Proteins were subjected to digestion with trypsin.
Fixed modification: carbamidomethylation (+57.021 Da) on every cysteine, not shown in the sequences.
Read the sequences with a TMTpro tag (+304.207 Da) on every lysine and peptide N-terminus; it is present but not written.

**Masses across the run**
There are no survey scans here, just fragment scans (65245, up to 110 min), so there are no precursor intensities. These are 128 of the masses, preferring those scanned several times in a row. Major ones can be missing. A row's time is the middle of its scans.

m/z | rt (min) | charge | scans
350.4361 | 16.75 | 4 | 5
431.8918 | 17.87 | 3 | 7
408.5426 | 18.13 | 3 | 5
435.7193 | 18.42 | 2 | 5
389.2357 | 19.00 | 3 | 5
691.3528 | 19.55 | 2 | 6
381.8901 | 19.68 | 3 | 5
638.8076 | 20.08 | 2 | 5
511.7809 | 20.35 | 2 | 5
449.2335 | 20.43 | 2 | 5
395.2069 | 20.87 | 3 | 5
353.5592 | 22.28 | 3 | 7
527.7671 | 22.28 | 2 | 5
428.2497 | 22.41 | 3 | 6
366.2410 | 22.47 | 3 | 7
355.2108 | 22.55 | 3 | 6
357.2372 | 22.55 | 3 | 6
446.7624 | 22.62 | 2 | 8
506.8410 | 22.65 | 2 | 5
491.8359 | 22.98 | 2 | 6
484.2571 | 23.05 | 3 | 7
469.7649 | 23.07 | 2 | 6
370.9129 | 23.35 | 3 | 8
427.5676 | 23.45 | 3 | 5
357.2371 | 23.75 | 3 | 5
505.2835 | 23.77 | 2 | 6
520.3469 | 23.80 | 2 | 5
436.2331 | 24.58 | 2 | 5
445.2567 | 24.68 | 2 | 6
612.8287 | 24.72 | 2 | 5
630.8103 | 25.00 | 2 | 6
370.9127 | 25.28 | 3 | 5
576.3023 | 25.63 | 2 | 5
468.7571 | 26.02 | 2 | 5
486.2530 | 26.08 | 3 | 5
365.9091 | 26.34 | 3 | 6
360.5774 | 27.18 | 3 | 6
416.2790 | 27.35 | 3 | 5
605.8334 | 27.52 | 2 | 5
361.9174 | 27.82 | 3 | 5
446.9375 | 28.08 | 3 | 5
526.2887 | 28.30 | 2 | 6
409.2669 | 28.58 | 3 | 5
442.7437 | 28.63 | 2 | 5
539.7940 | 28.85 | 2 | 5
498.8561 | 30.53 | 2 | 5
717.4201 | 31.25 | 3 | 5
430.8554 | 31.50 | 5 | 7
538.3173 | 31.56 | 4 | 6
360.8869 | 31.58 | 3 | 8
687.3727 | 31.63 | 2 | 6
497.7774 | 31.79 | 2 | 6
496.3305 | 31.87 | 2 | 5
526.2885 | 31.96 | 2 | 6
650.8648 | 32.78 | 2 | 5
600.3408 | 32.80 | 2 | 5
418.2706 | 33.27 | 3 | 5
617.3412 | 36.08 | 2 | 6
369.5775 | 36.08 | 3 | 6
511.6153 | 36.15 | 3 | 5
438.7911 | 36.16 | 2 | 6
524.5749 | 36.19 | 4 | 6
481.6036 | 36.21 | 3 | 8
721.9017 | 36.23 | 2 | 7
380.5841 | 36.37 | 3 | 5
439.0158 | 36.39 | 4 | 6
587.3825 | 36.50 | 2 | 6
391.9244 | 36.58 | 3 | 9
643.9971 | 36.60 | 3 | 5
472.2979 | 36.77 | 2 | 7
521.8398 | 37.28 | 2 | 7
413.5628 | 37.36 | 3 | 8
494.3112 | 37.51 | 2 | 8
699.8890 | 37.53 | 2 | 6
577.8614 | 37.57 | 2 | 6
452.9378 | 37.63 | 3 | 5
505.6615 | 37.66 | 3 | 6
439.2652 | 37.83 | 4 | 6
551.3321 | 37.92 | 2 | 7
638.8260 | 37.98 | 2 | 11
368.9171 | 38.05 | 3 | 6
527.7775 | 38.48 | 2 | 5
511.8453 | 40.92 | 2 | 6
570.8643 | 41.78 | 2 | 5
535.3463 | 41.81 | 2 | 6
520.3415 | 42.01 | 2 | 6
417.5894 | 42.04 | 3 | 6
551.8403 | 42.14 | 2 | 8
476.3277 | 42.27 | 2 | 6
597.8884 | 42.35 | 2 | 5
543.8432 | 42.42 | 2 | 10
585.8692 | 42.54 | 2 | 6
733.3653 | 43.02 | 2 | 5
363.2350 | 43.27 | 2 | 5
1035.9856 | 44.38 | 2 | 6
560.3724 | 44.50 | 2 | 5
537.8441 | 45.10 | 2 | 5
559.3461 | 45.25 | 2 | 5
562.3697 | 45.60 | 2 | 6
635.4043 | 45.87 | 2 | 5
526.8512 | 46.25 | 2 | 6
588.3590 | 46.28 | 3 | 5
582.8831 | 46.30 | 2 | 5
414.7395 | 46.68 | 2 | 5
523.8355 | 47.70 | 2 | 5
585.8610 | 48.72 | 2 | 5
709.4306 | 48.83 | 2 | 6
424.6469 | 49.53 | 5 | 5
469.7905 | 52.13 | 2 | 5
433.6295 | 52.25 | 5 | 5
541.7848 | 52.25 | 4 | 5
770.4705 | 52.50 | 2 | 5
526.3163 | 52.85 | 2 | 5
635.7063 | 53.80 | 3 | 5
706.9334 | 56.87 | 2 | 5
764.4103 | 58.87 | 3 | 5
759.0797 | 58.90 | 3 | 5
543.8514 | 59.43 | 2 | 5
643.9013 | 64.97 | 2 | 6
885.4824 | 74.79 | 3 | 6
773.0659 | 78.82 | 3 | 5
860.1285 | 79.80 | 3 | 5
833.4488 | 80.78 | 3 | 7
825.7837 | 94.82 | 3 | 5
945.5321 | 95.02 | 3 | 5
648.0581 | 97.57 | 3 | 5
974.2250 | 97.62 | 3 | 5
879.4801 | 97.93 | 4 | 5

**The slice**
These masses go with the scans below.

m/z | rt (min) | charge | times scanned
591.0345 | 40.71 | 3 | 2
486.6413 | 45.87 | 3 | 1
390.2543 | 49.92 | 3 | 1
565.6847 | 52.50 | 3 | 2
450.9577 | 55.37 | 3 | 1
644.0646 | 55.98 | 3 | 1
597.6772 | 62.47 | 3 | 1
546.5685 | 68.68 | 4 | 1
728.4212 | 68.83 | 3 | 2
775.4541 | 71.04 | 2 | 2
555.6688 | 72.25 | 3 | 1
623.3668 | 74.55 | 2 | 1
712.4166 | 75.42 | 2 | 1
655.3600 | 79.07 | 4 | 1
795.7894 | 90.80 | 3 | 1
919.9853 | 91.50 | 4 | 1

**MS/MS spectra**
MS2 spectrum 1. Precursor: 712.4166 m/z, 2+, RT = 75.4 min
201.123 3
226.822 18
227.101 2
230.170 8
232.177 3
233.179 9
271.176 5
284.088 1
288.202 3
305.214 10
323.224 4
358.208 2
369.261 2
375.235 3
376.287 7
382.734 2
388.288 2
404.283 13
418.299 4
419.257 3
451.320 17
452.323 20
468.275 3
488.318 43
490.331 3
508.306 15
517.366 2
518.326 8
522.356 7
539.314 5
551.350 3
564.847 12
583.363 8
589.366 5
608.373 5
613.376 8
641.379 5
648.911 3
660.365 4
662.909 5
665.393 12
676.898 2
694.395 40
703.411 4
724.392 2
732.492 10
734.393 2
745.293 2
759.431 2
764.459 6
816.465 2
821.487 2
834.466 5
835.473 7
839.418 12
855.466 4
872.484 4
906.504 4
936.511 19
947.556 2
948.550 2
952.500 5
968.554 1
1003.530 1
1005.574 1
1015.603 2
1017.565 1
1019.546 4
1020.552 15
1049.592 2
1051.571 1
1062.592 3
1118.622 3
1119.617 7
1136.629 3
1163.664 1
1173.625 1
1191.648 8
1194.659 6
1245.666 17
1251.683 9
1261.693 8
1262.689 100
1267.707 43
Proposed sequence: GGVFVGDLSLR - 99%
Peaks accounted for: 271.176 y2-NH3, 288.202 y2, 305.214 intact tag, 358.208 y3-NH3, 375.235 y3, 419.257 b2, 488.318 y4, 490.331 a3, 518.326 b3, 660.365 y6, 665.393 b4, 703.411 precursor-H2O++, 759.431 y7, 764.459 b5, 821.487 b6, 906.504 y8, 936.511 b7, 1005.574 y9, 1049.592 b8, 1062.592 y10, 1118.622 b9-H2O, 1136.629 b9

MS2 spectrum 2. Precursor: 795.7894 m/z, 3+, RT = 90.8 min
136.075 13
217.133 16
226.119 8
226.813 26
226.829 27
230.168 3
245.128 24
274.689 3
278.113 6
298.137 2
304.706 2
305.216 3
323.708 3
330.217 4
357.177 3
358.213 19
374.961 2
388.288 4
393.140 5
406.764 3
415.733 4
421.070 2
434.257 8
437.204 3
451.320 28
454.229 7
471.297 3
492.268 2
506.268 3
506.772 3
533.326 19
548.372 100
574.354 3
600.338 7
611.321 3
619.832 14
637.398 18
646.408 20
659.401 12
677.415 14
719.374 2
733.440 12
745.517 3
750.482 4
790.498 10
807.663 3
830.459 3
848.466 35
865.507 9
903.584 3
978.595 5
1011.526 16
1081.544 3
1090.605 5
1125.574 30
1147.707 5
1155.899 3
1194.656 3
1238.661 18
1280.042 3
Proposed sequence: EVLSDYNLPFLLEPK - 99%
Peaks accounted for: 136.075 imm(Y), 217.133 int. PF-CO, 245.128 int. PF, 274.689 y2++, 278.113 int. YN, 305.216 intact tag, 358.213 int. LPF, 393.140 int. DYN, 434.257 b1, 451.320 y1, 471.297 int. LPFL, 533.326 b2, 548.372 y2, 574.354 y7++, 600.338 int. PFLLE, 646.408 b3, 659.401 y3-H2O, 677.415 y3, 733.440 b4, 790.498 y4, 830.459 b5-H2O, 848.466 b5, 903.584 y5, 1011.526 b6, 1125.574 b7, 1147.707 y7, 1238.661 b8

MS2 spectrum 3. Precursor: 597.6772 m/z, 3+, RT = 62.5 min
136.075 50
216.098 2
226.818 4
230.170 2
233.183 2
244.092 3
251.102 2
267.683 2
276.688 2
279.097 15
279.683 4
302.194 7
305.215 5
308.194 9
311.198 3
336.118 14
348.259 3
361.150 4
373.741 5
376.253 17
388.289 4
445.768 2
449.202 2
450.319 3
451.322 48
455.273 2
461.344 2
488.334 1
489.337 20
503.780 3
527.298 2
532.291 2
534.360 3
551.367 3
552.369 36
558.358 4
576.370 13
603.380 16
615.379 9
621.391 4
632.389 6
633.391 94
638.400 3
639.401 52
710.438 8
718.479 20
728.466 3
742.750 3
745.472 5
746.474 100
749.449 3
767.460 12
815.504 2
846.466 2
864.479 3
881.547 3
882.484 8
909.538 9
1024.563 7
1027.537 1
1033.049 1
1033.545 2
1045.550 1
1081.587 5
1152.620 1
Proposed sequence: AISGLYDGASTK - 99%
Peaks accounted for: 136.075 imm(Y), 216.098 int. GAS, 244.092 int. DGA, 251.102 int. YD-CO, 267.683 y2-H2O++, 276.688 y2++, 279.097 int. YD, 305.215 intact tag, 311.198 y3-H2O++, 336.118 int. YDG, 348.259 a1, 376.253 b1, 449.202 int. GLYD, 451.322 y1, 461.344 a2, 489.337 b2, 534.360 y2-H2O, 552.369 y2, 558.358 b3-H2O, 576.370 b3, 615.379 b4-H2O, 621.391 y3-H2O, 633.391 b4, 639.401 y3, 710.438 y4, 718.479 a5, 728.466 b5-H2O, 746.474 b5, 749.449 y5-H2O, 767.460 y5, 864.479 y6-H2O, 881.547 a6, 882.484 y6, 909.538 b6, 1024.563 b7, 1027.537 y7-H2O, 1045.550 y7, 1081.587 b8, 1152.620 b9

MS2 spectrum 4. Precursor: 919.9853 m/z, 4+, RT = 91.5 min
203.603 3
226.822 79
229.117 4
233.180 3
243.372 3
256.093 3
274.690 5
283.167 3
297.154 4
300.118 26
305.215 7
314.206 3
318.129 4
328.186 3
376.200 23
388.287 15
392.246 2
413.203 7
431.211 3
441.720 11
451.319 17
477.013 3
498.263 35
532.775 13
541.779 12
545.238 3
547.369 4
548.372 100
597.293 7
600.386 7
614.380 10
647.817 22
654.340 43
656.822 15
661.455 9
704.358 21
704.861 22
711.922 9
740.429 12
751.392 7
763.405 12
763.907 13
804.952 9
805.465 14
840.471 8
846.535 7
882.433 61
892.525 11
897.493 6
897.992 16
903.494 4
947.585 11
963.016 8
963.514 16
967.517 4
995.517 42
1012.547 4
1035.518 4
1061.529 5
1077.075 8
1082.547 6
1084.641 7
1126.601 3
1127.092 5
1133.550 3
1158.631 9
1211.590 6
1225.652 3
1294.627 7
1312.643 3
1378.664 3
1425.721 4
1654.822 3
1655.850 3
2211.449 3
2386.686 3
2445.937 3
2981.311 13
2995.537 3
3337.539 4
Proposed sequence: SFDPMISETLVEVMNAEGPQLHTNAIPK - 99%
Peaks accounted for: 229.117 int. VE, 274.690 y2++, 300.118 int. SET-H2O, 305.215 intact tag, 314.206 int. TLV, 318.129 int. SET, 328.186 int. VEV, 392.246 b1, 431.211 int. ISET, 451.319 y1, 548.372 y2, 654.340 b3, 661.455 y3, 711.922 y10++, 740.429 y11++, 751.392 b4, 804.952 y12++, 840.471 y13++, 846.535 y5, 882.433 b5, 897.493 y14++, 947.585 y6, 963.016 y15++, 963.514 y15++ 13C, 967.517 a6, 995.517 b6, 1012.547 y16++, 1077.075 y17++, 1082.547 b7, 1084.641 y7, 1126.601 y18++, 1211.590 b8, 1294.627 b9-H2O, 1312.643 b9, 1425.721 b10

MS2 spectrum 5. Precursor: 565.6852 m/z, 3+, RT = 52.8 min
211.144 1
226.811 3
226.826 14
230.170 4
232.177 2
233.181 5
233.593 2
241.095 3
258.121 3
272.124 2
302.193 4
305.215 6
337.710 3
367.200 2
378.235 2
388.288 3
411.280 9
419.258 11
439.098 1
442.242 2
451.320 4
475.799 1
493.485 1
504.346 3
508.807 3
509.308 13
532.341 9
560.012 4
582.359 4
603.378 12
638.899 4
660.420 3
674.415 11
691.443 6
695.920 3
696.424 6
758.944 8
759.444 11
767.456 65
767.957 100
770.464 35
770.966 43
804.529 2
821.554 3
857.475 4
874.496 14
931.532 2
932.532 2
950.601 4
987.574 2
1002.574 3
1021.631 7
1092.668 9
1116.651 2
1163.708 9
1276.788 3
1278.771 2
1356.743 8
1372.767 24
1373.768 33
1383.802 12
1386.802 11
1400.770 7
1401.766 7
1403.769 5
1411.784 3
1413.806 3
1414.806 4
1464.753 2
Proposed sequence: NLAAAEITKR - 99%
Peaks accounted for: 272.124 int. AAE, 305.215 intact tag, 411.280 y4++, 419.258 b1, 475.799 y5++, 504.346 a2, 532.341 b2, 560.012 precursor-NH3+++, 582.359 y8++, 603.378 b3, 638.899 y9++, 674.415 b4, 691.443 y3-NH3, 804.529 y4-NH3, 821.554 y4, 857.475 b6-NH3, 874.496 b6, 950.601 y5, 987.574 b7, 1021.631 y6, 1092.668 y7, 1163.708 y8, 1276.788 y9

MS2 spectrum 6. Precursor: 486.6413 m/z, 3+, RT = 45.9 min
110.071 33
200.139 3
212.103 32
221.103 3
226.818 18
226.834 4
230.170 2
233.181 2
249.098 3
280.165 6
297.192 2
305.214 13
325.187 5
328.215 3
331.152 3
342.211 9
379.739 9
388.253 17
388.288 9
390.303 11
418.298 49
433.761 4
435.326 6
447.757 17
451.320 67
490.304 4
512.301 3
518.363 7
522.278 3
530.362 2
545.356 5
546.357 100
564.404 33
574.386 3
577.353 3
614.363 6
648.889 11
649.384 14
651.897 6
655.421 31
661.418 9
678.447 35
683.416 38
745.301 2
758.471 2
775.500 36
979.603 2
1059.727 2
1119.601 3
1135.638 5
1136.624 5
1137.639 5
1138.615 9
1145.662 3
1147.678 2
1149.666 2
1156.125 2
Proposed sequence: IQHPNIK - 99%
Peaks accounted for: 110.071 imm(H), 212.103 int. PN, 305.214 intact tag, 325.187 int. PNI, 342.211 b3++, 379.739 y4-NH3++, 388.253 y4++, 390.303 a1, 418.298 b1, 447.757 b5++, 451.320 y1, 512.301 y6-NH3++, 518.363 a2, 546.357 b2, 564.404 y2, 655.421 a3, 661.418 y3-NH3, 678.447 y3, 683.416 b3, 758.471 y4-NH3, 775.500 y4

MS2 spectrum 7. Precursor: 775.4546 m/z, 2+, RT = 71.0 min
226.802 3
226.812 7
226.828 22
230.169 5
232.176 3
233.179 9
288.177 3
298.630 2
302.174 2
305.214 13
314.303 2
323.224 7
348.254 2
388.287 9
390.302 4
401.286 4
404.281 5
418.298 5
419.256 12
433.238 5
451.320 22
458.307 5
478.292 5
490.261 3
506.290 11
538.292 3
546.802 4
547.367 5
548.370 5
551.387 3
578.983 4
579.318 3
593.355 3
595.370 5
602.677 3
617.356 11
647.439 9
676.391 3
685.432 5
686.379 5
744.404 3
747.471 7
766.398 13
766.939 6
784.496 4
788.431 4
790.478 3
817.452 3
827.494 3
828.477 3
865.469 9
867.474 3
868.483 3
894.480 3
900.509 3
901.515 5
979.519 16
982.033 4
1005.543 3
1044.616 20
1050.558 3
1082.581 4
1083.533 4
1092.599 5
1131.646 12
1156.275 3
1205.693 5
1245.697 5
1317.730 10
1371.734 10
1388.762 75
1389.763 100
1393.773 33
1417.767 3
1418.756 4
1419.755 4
Proposed sequence: NSPYVNILVAR - 99%
Peaks accounted for: 305.214 intact tag, 419.256 b1, 458.307 y4, 478.292 a2, 490.261 int. YVNI, 506.290 b2, 685.432 y6, 766.398 b4, 766.939 precursor-NH3++, 784.496 y7, 865.469 b5, 979.519 b6, 1044.616 y9, 1092.599 b7, 1131.646 y10, 1205.693 b8

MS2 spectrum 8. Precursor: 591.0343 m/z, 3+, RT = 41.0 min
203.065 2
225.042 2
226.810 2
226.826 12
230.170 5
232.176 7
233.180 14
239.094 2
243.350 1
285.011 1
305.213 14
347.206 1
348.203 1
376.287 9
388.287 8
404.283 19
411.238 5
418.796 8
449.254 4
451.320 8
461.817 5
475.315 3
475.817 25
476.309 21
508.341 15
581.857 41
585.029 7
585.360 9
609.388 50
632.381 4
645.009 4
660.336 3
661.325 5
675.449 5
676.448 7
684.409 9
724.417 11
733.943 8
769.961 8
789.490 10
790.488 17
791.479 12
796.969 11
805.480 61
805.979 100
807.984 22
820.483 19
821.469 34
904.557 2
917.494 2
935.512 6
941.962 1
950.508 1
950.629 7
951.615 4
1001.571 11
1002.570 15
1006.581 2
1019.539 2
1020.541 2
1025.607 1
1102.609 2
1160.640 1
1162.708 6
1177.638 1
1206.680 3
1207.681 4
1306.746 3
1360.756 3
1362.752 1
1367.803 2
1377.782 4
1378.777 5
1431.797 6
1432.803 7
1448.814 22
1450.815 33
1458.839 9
Proposed sequence: VKNPN[Deamidated]TGK - 99%
Peaks accounted for: 305.213 intact tag, 376.287 a1, 404.283 b1, 411.238 y5++, 418.796 b2++, 451.320 y1, 475.817 b3++, 508.341 y2, 581.857 b5++, 585.029 precursor-H2O+++, 585.360 precursor-NH3+++, 609.388 y3, 632.381 b6++, 684.409 y7++, 724.417 y4, 821.469 y5, 917.494 y6-H2O, 935.512 y6, 950.629 b3, 1162.708 b5, 1367.803 y7

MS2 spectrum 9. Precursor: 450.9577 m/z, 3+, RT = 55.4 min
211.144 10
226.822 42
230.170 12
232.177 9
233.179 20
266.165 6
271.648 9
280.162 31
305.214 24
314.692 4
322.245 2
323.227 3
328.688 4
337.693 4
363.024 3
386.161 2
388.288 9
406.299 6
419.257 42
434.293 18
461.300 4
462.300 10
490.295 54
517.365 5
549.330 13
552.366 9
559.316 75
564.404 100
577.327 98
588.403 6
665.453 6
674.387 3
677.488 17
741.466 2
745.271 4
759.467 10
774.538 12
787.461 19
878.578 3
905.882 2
Proposed sequence: NASPILK - 99%
Peaks accounted for: 211.144 int. PI, 305.214 intact tag, 419.257 b1, 434.293 y1-NH3, 462.300 a2, 490.295 b2, 549.330 a3, 559.316 b3-H2O, 564.404 y2, 577.327 b3, 677.488 y3, 759.467 a5, 774.538 y4, 787.461 b5

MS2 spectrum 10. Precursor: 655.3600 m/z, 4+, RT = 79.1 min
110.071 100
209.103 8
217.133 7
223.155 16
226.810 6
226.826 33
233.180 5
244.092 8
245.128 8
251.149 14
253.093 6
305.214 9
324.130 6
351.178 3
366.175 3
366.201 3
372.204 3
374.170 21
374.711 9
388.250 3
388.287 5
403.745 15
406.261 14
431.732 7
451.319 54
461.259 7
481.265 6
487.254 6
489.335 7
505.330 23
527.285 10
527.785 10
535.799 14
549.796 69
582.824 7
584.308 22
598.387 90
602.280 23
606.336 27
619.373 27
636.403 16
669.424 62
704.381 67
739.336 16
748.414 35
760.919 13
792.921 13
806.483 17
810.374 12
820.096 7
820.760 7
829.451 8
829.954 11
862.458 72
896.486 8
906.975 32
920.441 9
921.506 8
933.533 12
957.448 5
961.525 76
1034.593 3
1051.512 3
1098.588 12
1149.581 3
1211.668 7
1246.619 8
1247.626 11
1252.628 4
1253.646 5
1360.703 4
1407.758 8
Proposed sequence: TVNENVHLPFELN[Deamidated]HAFK - 99%
Peaks accounted for: 110.071 imm(H), 209.103 int. HA, 217.133 int. PF-CO, 223.155 int. HL-CO, 244.092 int. NE, 245.128 int. PF, 251.149 int. HL, 253.093 int. N[Deamidated]H, 305.214 intact tag, 324.130 int. N[Deamidated]HA, 351.178 int. NVH, 366.175 int. LN[Deamidated]H, 374.170 int. PFE, 403.745 y4++, 406.261 b1, 451.319 y1, 461.259 y5++, 487.254 int. LPFE, 505.330 b2, 549.796 b7++, 598.387 y2, 602.280 int. PFELN[Deamidated], 606.336 b8++, 619.373 b3, 669.424 y3, 704.381 y9++, 739.336 int. PFELN[Deamidated]H, 748.414 b4, 760.919 y10++, 792.921 b11++, 806.483 y4, 829.451 y11++, 829.954 y11++ 13C, 862.458 b5, 906.975 b13++, 921.506 y5, 933.533 a6, 961.525 b6, 1034.593 y6, 1098.588 b7, 1211.668 b8, 1407.758 y9

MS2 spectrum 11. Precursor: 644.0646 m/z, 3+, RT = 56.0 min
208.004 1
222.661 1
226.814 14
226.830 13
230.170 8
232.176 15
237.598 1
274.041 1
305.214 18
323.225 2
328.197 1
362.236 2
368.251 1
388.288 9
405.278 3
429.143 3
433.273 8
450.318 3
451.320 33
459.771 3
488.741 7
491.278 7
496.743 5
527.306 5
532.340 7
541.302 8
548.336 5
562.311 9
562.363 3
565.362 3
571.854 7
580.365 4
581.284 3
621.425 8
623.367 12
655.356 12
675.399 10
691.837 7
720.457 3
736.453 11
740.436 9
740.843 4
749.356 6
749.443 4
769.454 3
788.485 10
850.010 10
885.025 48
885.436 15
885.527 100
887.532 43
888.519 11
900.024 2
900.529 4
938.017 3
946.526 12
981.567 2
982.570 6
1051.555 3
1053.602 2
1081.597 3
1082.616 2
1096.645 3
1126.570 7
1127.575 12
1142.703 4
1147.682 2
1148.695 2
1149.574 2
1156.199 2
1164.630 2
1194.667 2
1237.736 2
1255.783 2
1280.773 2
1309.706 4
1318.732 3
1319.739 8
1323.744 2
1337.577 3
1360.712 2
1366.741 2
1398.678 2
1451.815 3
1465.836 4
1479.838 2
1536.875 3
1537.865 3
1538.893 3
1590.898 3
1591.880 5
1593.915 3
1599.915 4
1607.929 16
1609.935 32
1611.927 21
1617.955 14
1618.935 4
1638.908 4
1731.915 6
Proposed sequence: GEALLSKGDK - 90%
Peaks accounted for: 305.214 intact tag, 362.236 b1, 451.320 y1, 491.278 b2, 548.336 y2-H2O, 562.311 b3, 571.854 y5++, 623.367 y3, 675.399 b4, 720.457 y8++, 740.436 b9++, 788.485 b5, 1142.703 y5, 1255.783 y6
Apparently also in the isolation window: RTPTGTYIDGIK (3+), giving 562.363 b2, 621.425 y3, 736.453 y4, 1081.597 b7, 1309.706 b9

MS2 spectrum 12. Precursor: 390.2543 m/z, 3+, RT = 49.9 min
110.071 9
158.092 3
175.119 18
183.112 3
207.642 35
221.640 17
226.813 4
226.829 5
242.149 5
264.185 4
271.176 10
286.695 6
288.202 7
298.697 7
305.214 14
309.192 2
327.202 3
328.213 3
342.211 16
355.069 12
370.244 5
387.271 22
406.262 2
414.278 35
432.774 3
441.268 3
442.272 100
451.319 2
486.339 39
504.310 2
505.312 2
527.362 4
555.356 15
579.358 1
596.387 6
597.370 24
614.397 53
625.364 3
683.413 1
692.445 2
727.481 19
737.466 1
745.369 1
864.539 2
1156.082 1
Proposed sequence: HIQVVLR - 99%
Peaks accounted for: 110.071 imm(H), 158.092 y1-NH3, 175.119 y1, 221.640 b1++, 242.149 int. IQ, 271.176 y2-NH3, 288.202 y2, 305.214 intact tag, 327.202 int. QVV, 342.211 b3++, 370.244 y3-NH3, 387.271 y3, 414.278 a1, 442.272 b1, 486.339 y4, 527.362 a2, 555.356 b2, 597.370 y5-NH3, 614.397 y5, 683.413 b3, 727.481 y6

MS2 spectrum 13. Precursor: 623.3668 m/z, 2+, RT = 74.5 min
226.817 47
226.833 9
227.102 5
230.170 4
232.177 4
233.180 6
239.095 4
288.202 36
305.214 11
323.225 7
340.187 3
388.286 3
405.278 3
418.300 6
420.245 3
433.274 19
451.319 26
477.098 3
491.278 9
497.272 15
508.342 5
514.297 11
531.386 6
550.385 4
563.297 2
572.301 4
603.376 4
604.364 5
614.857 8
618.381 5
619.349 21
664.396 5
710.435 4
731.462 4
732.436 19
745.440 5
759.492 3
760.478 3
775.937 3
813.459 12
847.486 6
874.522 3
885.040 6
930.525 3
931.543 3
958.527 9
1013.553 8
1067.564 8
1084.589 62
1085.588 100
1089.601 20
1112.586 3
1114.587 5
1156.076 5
Proposed sequence: QWLPELR - 85%; else something else - 15%
Peaks accounted for: 288.202 y2, 305.214 intact tag, 340.187 int. LPE, 405.278 a1, 433.274 b1, 497.272 y4-NH3, 514.297 y4, 614.857 precursor-NH3++, 619.349 b2, 732.436 b3, 813.459 y6, 958.527 b5

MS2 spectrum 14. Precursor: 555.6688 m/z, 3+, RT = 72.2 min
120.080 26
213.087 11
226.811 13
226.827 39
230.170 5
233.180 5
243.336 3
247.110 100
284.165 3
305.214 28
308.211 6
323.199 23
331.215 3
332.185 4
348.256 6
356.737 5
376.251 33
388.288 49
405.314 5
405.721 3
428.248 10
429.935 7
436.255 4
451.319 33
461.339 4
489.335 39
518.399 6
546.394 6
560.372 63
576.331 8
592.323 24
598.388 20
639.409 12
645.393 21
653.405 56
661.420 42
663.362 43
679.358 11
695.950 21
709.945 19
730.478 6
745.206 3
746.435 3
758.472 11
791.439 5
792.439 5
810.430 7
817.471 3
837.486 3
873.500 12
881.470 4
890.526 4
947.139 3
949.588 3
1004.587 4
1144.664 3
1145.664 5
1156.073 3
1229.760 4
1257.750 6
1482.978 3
Proposed sequence: AIATPDKLPM - 99%
Peaks accounted for: 213.087 int. PD, 247.110 y2, 305.214 intact tag, 348.256 a1, 376.251 b1, 461.339 a2, 489.335 b2, 518.399 int. KL-CO, 546.394 int. KL, 560.372 b3, 645.393 int. PDK, 653.405 b7++, 661.420 b4, 709.945 b8++, 730.478 a5, 746.435 int. TPDK, 758.472 b5, 873.500 b6

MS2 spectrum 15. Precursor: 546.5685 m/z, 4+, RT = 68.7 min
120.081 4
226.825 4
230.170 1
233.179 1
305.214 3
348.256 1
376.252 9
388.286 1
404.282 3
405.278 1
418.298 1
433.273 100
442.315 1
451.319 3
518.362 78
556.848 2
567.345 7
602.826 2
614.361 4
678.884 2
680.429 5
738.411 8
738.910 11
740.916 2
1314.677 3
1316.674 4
Proposed sequence: VYIFEN[Deamidated]GGDKK - 90%
Peaks accounted for: 120.081 imm(F), 305.214 intact tag, 404.282 b1, 442.315 y2++, 451.319 y1, 556.848 y5++, 567.345 b2, 614.361 y6++, 678.884 y7++, 680.429 b3

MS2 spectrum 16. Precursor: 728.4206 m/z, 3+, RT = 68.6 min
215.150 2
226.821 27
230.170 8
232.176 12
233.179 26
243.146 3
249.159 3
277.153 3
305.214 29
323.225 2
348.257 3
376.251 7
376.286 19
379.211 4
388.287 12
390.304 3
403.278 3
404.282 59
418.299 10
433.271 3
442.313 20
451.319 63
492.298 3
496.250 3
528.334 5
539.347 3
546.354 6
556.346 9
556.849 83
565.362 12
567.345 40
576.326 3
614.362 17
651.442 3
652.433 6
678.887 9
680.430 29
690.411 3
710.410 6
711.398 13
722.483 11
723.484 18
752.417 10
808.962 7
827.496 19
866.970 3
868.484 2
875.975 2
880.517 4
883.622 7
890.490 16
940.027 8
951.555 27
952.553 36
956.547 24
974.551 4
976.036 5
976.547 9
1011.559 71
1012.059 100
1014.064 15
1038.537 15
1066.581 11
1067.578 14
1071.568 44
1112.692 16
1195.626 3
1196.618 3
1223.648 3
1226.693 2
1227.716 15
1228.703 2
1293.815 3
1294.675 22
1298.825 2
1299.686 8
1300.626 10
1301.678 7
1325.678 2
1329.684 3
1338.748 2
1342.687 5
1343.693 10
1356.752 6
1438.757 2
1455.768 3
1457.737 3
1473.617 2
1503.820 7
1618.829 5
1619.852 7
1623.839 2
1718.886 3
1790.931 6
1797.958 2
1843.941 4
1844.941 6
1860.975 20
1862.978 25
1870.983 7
Same neutral mass as scan 15, at another charge and at about the same time. The peaks in common include that scan's b1, b2, b3, y1, y2++, y5++, y6++ and y7++.
Proposed sequence: VYIFEN[Deamidated]GGDKK - 99%
Peaks accounted for: 249.159 int. YI-CO, 277.153 int. YI, 305.214 intact tag, 376.286 a1, 404.282 b1, 442.313 y2++, 451.319 y1, 528.334 y4++, 539.347 a2, 556.849 y5++, 567.345 b2, 614.362 y6++, 652.433 a3, 678.887 y7++, 680.430 b3, 752.417 y8++, 808.962 y9++, 827.496 b4, 866.970 b10++, 883.622 y2, 890.490 y10++, 956.547 b5, 1071.568 b6, 1112.692 y5, 1227.716 y6, 1300.626 b9, 1338.748 y7-H2O, 1356.752 y7, 1503.820 y8

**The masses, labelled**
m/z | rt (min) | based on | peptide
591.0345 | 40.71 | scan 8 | VKNPN[Deamidated]TGK
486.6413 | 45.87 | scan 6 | IQHPNIK
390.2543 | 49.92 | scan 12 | HIQVVLR
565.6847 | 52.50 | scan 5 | NLAAAEITKR
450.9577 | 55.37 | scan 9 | NASPILK
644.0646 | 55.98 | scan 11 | GEALLSKGDK
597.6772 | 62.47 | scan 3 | AISGLYDGASTK
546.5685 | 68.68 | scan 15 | VYIFEN[Deamidated]GGDKK
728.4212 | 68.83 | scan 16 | VYIFEN[Deamidated]GGDKK
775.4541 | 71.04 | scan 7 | NSPYVNILVAR
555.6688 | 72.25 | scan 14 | AIATPDKLPM
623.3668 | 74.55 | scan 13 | QWLPELR
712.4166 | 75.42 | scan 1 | GGVFVGDLSLR
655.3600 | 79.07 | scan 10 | TVNENVHLPFELN[Deamidated]HAFK
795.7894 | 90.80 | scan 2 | EVLSDYNLPFLLEPK
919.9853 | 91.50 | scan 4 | SFDPMISETLVEVMNAEGPQLHTNAIPK